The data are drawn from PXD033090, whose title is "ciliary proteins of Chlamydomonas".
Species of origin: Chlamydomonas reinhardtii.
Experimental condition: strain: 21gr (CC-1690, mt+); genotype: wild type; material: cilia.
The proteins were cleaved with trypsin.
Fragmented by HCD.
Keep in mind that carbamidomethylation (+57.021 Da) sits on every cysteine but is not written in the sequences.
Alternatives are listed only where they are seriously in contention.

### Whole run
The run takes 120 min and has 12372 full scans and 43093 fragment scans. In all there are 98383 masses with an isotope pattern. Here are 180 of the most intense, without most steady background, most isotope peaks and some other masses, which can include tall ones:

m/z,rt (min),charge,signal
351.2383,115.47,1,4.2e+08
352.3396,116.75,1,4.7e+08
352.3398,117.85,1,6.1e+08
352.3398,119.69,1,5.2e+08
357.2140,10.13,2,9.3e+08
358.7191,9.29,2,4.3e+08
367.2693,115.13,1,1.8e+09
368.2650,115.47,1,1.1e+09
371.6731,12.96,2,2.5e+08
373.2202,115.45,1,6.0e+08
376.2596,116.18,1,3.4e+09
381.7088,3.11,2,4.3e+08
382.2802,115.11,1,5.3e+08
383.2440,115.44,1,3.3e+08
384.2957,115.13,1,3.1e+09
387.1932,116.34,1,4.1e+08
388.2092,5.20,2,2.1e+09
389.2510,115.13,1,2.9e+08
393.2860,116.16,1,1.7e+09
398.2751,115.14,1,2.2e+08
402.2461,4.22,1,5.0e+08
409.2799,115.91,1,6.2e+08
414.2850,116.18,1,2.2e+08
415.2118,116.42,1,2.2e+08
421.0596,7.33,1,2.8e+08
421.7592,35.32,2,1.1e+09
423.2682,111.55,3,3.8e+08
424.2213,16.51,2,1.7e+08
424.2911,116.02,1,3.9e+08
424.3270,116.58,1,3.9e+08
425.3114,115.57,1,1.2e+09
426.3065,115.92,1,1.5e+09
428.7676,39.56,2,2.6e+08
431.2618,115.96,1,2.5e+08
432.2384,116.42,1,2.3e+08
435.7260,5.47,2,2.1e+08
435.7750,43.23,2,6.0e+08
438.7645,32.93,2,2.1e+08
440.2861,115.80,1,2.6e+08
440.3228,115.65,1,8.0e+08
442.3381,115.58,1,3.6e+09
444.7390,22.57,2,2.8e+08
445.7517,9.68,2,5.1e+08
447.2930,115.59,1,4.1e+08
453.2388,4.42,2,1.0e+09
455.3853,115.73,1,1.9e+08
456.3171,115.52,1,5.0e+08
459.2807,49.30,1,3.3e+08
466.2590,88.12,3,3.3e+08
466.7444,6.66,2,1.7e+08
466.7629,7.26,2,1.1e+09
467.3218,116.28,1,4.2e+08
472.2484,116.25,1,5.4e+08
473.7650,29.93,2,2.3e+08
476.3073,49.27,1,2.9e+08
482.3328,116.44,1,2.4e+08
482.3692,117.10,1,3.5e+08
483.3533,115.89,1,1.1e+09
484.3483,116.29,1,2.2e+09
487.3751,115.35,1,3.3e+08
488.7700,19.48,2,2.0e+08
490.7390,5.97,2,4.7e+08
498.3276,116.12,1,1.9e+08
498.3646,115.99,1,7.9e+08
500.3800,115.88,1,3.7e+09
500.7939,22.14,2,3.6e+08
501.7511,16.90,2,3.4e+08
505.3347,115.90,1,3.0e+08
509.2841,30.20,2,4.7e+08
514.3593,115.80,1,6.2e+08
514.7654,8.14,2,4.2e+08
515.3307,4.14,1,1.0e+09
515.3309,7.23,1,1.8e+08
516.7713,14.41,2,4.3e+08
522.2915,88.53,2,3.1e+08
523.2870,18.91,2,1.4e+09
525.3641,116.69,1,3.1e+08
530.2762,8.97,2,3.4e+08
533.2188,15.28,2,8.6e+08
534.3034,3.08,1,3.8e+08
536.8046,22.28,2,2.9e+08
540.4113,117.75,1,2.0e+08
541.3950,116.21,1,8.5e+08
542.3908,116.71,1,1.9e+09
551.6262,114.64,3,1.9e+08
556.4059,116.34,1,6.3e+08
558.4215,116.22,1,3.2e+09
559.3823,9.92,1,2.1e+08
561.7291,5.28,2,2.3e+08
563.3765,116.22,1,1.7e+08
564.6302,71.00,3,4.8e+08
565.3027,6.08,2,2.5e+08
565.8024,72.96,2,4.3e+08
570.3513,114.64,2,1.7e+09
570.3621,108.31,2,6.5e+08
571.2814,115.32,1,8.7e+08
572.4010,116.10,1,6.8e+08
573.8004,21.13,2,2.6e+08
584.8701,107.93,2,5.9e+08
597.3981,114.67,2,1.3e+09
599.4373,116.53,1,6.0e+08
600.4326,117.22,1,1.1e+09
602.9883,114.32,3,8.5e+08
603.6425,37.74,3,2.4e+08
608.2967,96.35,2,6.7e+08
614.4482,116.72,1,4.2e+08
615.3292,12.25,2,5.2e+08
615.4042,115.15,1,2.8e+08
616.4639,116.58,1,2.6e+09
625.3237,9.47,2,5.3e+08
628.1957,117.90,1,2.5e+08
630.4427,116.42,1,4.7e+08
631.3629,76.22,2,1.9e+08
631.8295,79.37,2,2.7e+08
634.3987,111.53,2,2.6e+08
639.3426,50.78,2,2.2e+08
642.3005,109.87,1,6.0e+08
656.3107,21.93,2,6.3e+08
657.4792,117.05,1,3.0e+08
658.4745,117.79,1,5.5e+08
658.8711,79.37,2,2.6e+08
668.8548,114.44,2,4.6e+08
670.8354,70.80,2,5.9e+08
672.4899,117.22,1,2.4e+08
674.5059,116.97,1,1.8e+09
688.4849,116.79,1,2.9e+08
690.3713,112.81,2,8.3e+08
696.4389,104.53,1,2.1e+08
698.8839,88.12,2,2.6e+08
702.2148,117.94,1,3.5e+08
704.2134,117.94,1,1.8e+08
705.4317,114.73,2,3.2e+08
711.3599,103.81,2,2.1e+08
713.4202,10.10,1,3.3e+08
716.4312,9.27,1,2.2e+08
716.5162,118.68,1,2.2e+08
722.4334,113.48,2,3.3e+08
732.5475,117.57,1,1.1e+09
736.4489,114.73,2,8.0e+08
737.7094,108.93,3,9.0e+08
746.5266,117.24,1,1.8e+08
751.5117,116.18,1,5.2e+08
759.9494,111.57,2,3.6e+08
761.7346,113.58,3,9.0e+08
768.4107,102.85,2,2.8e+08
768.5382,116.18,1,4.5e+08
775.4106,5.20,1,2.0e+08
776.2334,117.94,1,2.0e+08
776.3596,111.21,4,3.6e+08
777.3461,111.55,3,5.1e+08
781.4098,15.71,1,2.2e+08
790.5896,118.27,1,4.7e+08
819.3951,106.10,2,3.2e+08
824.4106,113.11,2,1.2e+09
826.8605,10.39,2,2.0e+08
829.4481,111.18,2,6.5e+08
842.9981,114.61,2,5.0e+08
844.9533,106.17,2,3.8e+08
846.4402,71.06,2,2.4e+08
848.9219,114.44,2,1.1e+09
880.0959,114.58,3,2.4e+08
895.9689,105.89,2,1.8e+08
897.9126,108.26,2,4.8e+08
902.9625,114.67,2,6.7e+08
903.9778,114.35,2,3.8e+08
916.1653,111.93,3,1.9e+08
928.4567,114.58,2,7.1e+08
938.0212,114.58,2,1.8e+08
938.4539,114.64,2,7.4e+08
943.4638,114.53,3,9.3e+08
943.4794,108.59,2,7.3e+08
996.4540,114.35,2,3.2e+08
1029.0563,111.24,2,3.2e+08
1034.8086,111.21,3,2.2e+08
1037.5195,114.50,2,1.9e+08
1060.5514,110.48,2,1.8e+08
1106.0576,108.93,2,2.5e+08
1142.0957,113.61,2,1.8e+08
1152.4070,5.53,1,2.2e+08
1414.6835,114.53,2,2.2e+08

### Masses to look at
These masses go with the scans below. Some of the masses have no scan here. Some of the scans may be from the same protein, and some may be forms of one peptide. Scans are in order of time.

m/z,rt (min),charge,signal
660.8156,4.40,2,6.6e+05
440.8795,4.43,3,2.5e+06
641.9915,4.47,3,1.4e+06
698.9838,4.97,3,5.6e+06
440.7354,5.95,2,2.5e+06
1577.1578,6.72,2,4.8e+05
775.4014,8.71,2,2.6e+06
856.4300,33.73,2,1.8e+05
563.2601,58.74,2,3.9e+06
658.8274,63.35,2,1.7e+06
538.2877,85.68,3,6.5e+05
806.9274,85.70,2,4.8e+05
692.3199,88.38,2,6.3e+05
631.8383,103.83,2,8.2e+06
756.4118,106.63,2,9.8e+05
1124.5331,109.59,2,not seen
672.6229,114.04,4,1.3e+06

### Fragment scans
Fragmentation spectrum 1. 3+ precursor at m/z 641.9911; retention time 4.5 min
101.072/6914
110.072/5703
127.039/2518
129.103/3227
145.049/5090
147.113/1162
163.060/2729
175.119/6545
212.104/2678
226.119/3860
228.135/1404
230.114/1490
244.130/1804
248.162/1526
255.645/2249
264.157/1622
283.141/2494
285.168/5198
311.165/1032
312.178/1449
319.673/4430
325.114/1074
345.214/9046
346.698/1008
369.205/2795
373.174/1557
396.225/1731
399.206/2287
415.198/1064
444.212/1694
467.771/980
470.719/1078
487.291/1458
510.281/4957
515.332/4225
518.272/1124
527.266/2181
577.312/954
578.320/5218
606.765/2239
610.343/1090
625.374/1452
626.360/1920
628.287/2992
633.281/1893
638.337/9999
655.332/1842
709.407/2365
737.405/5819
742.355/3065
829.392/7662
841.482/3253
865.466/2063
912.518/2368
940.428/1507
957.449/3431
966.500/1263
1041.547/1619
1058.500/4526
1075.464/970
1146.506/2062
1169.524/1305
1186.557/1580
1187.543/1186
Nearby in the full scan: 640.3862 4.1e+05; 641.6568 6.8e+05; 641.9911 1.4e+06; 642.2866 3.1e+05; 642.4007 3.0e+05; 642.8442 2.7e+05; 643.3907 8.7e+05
Fragment assignments: 175.119 -> y1, 312.178 -> y2, 399.206 -> y3, 527.266 -> y4, 655.332 -> y5, 742.355 -> y6, 829.392 -> y7, 415.198 -> y7++, 957.449 -> y8, 1058.500 -> y9, 1186.557 -> y10, 285.168 -> b2, 510.281 -> b4, 255.645 -> b4++, 638.337 -> b5, 319.673 -> b5++, 737.405 -> b6, 369.205 -> b6++, 865.466 -> b7, 966.500 -> b8, 940.428 -> y8-NH3, 470.719 -> y8-NH3++, 1169.524 -> y10-NH3, 610.343 -> a5, 709.407 -> a6, 212.104 -> int. QT-H2O, 226.119 -> int. QP, 228.135 -> int. QV, 230.114 -> int. QT, 101.072 -> immonium Q, 110.072 -> immonium H
Candidates, best first:
- RQPQQVQTQSSQQSHR via the M+1 peak: 99%
Source protein: Uncharacterized protein (CHLRE_01g009500v5, A0A2K3E5B6)

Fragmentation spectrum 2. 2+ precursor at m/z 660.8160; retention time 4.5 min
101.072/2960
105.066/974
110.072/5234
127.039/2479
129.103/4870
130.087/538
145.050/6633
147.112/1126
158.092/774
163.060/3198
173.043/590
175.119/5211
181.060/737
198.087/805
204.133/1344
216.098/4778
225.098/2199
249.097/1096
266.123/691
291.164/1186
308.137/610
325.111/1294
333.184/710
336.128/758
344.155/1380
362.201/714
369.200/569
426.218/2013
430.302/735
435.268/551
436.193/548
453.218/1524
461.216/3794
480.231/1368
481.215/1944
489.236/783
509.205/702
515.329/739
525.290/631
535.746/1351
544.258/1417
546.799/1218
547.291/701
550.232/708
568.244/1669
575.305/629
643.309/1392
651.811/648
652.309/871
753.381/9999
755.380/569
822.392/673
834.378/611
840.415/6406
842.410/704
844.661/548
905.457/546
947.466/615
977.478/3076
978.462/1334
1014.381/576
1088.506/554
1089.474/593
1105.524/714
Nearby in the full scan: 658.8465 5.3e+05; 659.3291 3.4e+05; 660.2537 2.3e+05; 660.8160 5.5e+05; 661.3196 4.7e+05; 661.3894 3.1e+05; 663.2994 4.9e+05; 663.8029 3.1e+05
Fragment assignments: 175.119 -> y1, 369.200 -> y3, 426.218 -> y4, 525.290 -> y5, 753.381 -> y7, 840.415 -> y8, 977.478 -> y9, 489.236 -> y9++, 1105.524 -> y10, 216.098 -> b2, 344.155 -> b3, 481.215 -> b4, 568.244 -> b5, 158.092 -> y1-NH3, 822.392 -> y8-H2O, 480.231 -> y9-H2O++, 1088.506 -> y10-NH3, 544.258 -> y10-H2O++, 198.087 -> b2-H2O, 550.232 -> b5-H2O, 453.218 -> a4, 651.811 -> parent-H2O++, 652.309 -> parent-NH3++, 225.098 -> int. HS, 266.123 -> int. QH, 101.072 -> immonium Q, 110.072 -> immonium H
Candidates, best first:
- SQQHSPMVGGHR: 99%
Source protein: Uncharacterized protein (CHLRE_01g009500v5, A0A2K3E5B6)

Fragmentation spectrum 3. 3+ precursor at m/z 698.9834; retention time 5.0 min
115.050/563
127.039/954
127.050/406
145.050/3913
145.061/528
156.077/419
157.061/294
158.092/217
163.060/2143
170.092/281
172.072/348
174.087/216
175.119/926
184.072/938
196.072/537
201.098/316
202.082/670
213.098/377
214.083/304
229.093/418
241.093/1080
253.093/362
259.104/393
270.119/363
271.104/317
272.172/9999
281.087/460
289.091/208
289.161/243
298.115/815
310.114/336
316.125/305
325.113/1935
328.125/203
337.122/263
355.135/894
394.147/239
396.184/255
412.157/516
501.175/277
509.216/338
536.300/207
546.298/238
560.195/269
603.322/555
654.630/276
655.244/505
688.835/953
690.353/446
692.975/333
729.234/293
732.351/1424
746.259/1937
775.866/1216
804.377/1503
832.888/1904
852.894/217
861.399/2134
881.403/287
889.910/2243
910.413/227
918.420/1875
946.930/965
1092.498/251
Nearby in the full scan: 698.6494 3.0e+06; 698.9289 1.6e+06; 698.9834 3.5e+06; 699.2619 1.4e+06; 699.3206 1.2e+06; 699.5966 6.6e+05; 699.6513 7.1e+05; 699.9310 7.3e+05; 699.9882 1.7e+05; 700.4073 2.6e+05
Fragment assignments: none
Candidates, best first: no confident match

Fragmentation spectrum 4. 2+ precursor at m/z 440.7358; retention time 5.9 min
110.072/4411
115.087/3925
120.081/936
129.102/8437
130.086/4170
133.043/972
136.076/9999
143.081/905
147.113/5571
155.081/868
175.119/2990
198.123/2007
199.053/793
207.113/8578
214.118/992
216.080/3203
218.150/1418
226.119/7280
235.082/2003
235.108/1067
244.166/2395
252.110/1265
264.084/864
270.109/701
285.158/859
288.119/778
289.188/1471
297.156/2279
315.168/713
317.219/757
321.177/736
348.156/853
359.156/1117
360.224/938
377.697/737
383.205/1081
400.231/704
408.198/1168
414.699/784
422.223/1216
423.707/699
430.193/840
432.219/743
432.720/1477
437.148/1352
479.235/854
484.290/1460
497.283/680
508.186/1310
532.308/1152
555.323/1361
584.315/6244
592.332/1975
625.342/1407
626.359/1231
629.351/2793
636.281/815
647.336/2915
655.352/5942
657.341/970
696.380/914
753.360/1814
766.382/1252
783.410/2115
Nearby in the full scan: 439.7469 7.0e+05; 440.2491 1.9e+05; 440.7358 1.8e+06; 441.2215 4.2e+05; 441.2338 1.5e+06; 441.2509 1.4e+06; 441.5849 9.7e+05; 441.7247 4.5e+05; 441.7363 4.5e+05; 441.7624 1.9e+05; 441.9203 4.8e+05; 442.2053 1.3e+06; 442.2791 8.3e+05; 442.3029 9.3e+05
Fragment assignments: 175.119 -> y1, 400.231 -> y3, 584.315 -> y5, 655.352 -> y6, 783.410 -> y7, 226.119 -> b2, 297.156 -> b3, 383.205 -> y3-NH3, 766.382 -> y7-NH3, 198.123 -> a2, 432.219 -> parent-NH3++
Candidates, best first:
- PQAPSPQR: 98%
Source protein: Uncharacterized protein (CHLRE_01g009500v5, A0A2K3E5B6)

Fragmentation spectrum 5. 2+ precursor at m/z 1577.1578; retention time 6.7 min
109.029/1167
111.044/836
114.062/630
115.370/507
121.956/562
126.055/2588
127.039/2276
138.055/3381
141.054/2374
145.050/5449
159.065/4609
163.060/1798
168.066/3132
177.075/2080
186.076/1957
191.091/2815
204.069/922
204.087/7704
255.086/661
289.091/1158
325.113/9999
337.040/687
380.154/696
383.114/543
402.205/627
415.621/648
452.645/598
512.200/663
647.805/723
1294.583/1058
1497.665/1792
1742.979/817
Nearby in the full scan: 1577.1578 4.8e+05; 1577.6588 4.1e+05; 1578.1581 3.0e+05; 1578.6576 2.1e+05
Fragment assignments: none
Candidates, best first: unassigned

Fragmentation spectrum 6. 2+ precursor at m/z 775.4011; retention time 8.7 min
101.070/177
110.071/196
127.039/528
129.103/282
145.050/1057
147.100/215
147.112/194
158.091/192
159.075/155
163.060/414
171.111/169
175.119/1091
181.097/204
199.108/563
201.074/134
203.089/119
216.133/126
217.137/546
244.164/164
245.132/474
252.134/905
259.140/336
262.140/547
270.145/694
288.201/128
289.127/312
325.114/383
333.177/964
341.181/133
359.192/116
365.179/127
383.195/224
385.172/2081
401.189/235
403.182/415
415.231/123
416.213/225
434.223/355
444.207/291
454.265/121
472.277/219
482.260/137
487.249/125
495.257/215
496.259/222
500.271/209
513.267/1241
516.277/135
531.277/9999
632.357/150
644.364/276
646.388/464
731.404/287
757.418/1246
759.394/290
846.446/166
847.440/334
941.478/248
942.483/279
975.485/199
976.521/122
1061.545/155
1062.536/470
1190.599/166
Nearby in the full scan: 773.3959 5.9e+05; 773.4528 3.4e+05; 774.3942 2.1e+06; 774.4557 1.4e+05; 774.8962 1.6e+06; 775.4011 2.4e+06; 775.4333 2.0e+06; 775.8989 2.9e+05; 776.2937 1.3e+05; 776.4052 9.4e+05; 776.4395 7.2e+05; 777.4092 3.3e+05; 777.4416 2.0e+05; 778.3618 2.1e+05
Fragment assignments: none
Candidates, best first: no peptide assigned

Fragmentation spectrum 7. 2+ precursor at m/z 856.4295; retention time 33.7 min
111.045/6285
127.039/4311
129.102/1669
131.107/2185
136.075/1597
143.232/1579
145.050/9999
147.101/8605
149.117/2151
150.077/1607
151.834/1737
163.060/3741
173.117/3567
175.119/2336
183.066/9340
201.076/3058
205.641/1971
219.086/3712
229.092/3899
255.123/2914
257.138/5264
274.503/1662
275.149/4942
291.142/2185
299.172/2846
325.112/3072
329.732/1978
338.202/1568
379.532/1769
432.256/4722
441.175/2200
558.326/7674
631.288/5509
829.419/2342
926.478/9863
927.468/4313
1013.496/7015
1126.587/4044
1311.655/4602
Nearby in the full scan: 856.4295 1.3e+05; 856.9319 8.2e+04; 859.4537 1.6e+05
Fragment assignments: 175.119 -> y1, 631.288 -> y9, 829.419 -> y11, 926.478 -> y12, 1013.496 -> y13, 1126.587 -> y14, 1311.655 -> y16, 229.092 -> b2, 441.175 -> b5-NH3, 299.172 -> int. GQL
Candidates, best first:
- NNTAGQLSPVVGGGGGGGGR: 90%
Source protein: Uncharacterized protein (CHLRE_01g020650v5, A0A2K3E639)

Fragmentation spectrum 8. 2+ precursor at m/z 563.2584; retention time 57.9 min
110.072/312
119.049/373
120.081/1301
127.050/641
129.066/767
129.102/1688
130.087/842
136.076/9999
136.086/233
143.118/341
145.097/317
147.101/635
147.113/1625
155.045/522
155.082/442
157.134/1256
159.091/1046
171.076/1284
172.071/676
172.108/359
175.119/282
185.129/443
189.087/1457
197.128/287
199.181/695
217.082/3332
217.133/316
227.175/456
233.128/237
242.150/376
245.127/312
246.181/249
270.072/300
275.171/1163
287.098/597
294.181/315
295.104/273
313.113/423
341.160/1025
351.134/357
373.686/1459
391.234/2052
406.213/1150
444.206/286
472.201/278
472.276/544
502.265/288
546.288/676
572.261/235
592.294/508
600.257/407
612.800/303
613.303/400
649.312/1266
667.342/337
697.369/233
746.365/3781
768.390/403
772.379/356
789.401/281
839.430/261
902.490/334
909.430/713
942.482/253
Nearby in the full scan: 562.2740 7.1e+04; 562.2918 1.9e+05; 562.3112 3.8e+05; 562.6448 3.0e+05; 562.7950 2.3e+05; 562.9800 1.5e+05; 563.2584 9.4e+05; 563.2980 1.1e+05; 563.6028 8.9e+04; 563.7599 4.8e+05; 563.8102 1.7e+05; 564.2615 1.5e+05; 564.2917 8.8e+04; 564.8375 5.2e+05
Fragment assignments: none
Candidates, best first: unidentified

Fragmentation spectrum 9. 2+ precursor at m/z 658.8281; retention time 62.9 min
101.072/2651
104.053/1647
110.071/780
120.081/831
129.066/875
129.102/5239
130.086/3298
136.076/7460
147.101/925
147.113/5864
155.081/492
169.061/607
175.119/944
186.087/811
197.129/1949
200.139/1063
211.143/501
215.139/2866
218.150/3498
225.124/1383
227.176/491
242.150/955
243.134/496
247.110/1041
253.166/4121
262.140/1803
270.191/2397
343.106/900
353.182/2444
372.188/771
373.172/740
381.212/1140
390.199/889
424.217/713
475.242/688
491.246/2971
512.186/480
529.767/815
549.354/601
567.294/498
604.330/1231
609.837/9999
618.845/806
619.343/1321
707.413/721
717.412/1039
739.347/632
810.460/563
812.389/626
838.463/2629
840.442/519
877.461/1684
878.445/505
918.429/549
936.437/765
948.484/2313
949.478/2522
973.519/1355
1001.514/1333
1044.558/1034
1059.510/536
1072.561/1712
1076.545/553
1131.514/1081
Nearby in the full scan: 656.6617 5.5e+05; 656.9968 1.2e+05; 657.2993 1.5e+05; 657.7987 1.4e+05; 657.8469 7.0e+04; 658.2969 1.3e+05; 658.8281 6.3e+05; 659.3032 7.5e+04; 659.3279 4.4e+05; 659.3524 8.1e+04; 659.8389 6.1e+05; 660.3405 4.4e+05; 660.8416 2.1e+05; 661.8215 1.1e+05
Fragment assignments: none
Candidates, best first: no peptide assigned

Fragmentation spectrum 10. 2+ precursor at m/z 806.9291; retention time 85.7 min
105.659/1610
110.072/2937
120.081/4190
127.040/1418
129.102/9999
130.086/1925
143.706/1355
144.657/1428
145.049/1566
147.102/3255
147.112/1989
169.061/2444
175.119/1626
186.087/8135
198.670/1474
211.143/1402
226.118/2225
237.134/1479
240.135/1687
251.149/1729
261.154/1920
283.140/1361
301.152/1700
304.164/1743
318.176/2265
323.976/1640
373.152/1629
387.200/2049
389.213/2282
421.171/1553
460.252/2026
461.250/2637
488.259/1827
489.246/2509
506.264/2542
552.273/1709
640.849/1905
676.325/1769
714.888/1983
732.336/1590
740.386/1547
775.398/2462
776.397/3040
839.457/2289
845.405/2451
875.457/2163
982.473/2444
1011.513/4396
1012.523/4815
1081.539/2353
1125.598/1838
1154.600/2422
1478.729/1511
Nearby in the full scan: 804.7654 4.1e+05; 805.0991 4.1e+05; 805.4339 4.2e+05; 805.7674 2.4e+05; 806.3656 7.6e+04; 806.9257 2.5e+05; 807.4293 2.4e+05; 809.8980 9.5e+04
Fragment assignments: 147.112 -> y1, 261.154 -> y2, 318.176 -> y3, 389.213 -> y4, 460.252 -> y5, 676.325 -> y7, 775.398 -> y8, 1011.513 -> y10, 506.264 -> y10++, 640.849 -> y13++, 186.087 -> b2, 489.246 -> b5, 129.102 -> y1-H2O, 130.086 -> y1-NH3, 301.152 -> y3-NH3, 169.061 -> b2-NH3, 373.152 -> b4-NH3, 461.250 -> a5, 304.164 -> int. FGV, 110.072 -> immonium H, 120.081 -> immonium F, 1012.523 -> y10 iso1
Candidates, best first:
- GQFGVIHVVTDAAGNK: 99%
Source protein: Uncharacterized protein (CHLRE_01g009500v5, A0A2K3E5B6)

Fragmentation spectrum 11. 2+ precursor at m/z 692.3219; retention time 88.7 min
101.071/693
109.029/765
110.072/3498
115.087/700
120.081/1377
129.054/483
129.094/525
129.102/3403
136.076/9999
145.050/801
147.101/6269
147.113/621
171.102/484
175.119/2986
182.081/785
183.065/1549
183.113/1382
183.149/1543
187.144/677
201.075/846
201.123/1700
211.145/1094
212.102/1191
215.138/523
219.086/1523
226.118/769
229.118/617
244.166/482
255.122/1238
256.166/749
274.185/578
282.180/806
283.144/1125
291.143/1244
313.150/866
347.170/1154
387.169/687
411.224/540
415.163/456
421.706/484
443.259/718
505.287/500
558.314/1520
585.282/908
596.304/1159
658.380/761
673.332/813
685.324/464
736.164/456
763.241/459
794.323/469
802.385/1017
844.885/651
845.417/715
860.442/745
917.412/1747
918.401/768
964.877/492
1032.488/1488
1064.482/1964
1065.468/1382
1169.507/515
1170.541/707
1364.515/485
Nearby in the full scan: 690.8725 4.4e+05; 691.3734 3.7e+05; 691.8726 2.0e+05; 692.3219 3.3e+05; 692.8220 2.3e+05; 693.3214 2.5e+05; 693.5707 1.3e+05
Fragment assignments: 175.119 -> y1, 274.185 -> y2, 558.314 -> y4, 802.385 -> y6, 917.412 -> y7, 1064.482 -> y8, 129.102 -> a2, 110.072 -> immonium H, 120.081 -> immonium F, 136.076 -> immonium Y
Candidates, best first:
- GVYFDEDFHVR: 99%
Source protein: Intraflagellar transport particle protein IFT20 (IFT20, Q8LLV9)

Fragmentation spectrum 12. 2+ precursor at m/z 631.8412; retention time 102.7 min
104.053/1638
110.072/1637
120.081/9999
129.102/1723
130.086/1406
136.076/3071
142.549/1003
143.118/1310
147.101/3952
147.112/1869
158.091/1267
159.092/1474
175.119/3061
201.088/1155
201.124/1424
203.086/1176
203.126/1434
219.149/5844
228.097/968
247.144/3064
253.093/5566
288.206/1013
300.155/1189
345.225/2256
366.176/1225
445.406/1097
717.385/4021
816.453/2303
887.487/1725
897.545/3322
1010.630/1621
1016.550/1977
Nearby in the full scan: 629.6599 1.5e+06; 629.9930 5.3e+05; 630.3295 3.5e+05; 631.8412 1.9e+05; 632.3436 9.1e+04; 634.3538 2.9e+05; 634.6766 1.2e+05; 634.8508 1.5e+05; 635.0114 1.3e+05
Fragment assignments: 175.119 -> y1, 288.206 -> y2, 345.225 -> y3, 717.385 -> y7, 816.453 -> y8, 887.487 -> y9, 1016.550 -> y10, 247.144 -> b2, 158.091 -> y1-NH3, 219.149 -> a2, 201.088 -> int. EA, 201.124 -> int. SL, 300.155 -> int. VEA, 120.081 -> immonium F
Candidates, best first:
- FVEAVGSLDGLR: 99%
Source protein: ENTH domain-containing protein (CHLRE_12g545150v5, A0A2K3D6L3)

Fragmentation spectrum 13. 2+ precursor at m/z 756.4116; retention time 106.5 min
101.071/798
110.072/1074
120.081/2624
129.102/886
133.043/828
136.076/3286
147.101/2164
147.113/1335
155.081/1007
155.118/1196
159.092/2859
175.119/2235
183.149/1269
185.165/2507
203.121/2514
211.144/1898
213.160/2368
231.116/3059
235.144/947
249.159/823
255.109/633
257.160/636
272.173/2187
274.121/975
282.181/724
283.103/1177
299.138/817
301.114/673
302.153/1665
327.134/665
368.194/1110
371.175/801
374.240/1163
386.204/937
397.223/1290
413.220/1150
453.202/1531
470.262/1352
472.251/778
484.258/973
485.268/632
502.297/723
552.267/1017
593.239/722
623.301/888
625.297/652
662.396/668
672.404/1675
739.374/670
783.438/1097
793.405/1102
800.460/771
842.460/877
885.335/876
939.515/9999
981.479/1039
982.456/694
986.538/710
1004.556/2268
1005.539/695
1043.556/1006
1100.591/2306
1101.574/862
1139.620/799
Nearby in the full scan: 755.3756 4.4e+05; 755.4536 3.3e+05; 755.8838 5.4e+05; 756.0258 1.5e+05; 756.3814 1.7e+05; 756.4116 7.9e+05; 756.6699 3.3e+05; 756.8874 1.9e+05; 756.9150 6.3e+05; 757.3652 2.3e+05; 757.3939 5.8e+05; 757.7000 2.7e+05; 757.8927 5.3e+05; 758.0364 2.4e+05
Fragment assignments: 147.113 -> y1, 842.460 -> y8, 939.515 -> y9, 470.262 -> y9++, 1139.620 -> y11, 231.116 -> b2, 302.153 -> b3, 129.102 -> y1-H2O, 413.220 -> y8-NH3++, 203.121 -> a2, 274.121 -> int. MAA, 453.202 -> int. PPEE, 552.267 -> int. PPEEV, 623.301 -> int. PPEEVA
Candidates, best first:
- VMAASLPPEEVAGLK: 90%
Source protein: Uncharacterized protein (CHLRE_01g009500v5, A0A2K3E5B6)
Looks chimeric with: EGGGLGGWQGLQGGLK, 2+, precursor 757.39. Ions: 301.114 -> b4, 374.240 -> y4, 502.297 -> y5, 672.404 -> y7, 800.460 -> y8, 986.538 -> y9, 1043.556 -> y10, 1100.591 -> y11

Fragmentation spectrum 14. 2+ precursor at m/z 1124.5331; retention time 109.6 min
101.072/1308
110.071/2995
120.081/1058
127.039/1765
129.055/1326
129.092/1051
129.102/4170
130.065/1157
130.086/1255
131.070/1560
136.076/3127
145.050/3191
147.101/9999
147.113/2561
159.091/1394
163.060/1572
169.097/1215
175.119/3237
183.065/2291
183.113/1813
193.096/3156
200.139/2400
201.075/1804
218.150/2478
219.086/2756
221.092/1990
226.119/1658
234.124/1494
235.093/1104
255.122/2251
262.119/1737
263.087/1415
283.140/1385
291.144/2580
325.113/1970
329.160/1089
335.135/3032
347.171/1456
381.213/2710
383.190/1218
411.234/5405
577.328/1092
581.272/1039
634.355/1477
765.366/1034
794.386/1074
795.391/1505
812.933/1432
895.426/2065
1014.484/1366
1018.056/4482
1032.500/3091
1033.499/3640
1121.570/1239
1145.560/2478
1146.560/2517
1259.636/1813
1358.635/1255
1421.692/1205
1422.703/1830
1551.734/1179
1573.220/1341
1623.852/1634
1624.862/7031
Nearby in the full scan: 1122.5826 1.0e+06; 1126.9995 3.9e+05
Fragment assignments: 147.113 -> y1, 218.150 -> y2, 381.213 -> y3, 577.328 -> y5, 634.355 -> y6, 794.386 -> y7, 895.426 -> y8, 1032.500 -> y9, 221.092 -> b2, 335.135 -> b3, 129.102 -> y1-H2O, 130.086 -> y1-NH3, 200.139 -> y2-H2O, 1014.484 -> y9-H2O, 193.096 -> a2, 110.071 -> immonium H, 120.081 -> immonium F, 136.076 -> immonium Y, 795.391 -> y7 iso1, 1033.499 -> y9 iso1
Candidates, best first:
- GYNFNTEYIIHTCGPVYAK via the M+1 peak: 98%
Source protein: Macro domain-containing protein (CHLRE_16g658700v5, A0A2K3CTD4)

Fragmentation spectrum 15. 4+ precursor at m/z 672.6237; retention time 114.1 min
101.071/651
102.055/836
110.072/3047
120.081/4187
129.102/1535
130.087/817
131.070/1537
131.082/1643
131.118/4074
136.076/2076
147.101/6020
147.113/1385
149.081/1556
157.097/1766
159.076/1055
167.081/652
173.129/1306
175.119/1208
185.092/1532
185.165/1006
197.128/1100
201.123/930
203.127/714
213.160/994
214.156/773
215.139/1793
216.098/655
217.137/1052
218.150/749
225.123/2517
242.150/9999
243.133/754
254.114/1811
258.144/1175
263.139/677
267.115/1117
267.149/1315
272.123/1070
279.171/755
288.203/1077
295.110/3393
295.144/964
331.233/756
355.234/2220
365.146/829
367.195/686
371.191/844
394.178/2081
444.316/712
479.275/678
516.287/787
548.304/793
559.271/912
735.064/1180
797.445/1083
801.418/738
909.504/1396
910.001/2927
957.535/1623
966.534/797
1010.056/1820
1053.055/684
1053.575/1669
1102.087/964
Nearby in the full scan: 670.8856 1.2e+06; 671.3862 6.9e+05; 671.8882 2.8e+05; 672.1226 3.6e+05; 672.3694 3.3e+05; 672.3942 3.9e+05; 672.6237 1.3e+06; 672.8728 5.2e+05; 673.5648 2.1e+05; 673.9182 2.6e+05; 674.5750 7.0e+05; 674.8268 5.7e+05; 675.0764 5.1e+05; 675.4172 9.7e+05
Fragment assignments: 147.113 -> y1, 218.150 -> y2, 331.233 -> y3, 444.316 -> y4, 797.445 -> y7, 909.504 -> y18++, 1053.055 -> y21++, 242.150 -> b2, 355.234 -> b3, 129.102 -> y1-H2O, 130.087 -> y1-NH3, 201.123 -> y2-NH3, 957.535 -> y19-NH3++, 225.123 -> b2-NH3, 214.156 -> a2, 254.114 -> int. PSS-H2O, 258.144 -> int. SIG, 272.123 -> int. PSS, 371.191 -> int. QLE, 101.071 -> immonium Q, 102.055 -> immonium E, 110.072 -> immonium H, 910.001 -> y18++ iso1
Candidates, best first:
- LQLEPSSIGGGIHSQASIISHELLAK via the M+2 peak: 85%
Source protein: Macro domain-containing protein (CHLRE_16g658700v5, A0A2K3CTD4)

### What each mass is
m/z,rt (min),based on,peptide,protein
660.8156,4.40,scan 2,SQQHSPMVGGHR,Uncharacterized protein (A0A2K3E5B6)
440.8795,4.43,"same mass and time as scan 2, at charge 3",SQQHSPMVGGHR,Uncharacterized protein (A0A2K3E5B6)
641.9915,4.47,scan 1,RQPQQVQTQSSQQSHR via the M+1 peak,Uncharacterized protein (A0A2K3E5B6)
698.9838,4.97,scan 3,unknown,-
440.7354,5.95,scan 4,PQAPSPQR,Uncharacterized protein (A0A2K3E5B6)
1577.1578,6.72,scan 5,unknown,-
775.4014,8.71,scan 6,unknown,-
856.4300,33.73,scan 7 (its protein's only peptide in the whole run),NNTAGQLSPVVGGGGGGGGR,Uncharacterized protein (A0A2K3E639) (rests on one peptide)
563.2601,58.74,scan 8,unknown,-
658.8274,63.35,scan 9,unknown,-
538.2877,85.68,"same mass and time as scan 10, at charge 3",GQFGVIHVVTDAAGNK,Uncharacterized protein (A0A2K3E5B6)
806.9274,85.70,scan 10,GQFGVIHVVTDAAGNK,Uncharacterized protein (A0A2K3E5B6)
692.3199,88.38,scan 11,GVYFDEDFHVR,IFT20
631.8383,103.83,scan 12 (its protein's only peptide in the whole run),FVEAVGSLDGLR,ENTH domain-containing protein (A0A2K3D6L3) (rests on one peptide)
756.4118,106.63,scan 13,VMAASLPPEEVAGLK,Uncharacterized protein (A0A2K3E5B6)
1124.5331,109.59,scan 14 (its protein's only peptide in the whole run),GYNFNTEYIIHTCGPVYAK via the M+1 peak,Macro domain-containing protein (A0A2K3CTD4) (rests on one peptide)
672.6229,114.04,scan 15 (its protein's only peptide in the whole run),LQLEPSSIGGGIHSQASIISHELLAK via the M+2 peak,Macro domain-containing protein (A0A2K3CTD4) (rests on one peptide)

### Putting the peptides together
- Scans 1, 2, 4, 10 and 13: 5 peptides of Uncharacterized protein (CHLRE_01g009500v5, A0A2K3E5B6). These scans cover residues 63-78, 347-361, 612-619, 677-688 and 748-763 of its 764 residues.
- Scans 14 and 15: 2 peptides of Macro domain-containing protein (CHLRE_16g658700v5, A0A2K3CTD4). These scans cover residues 100-118 and 219-244 of its 252 residues.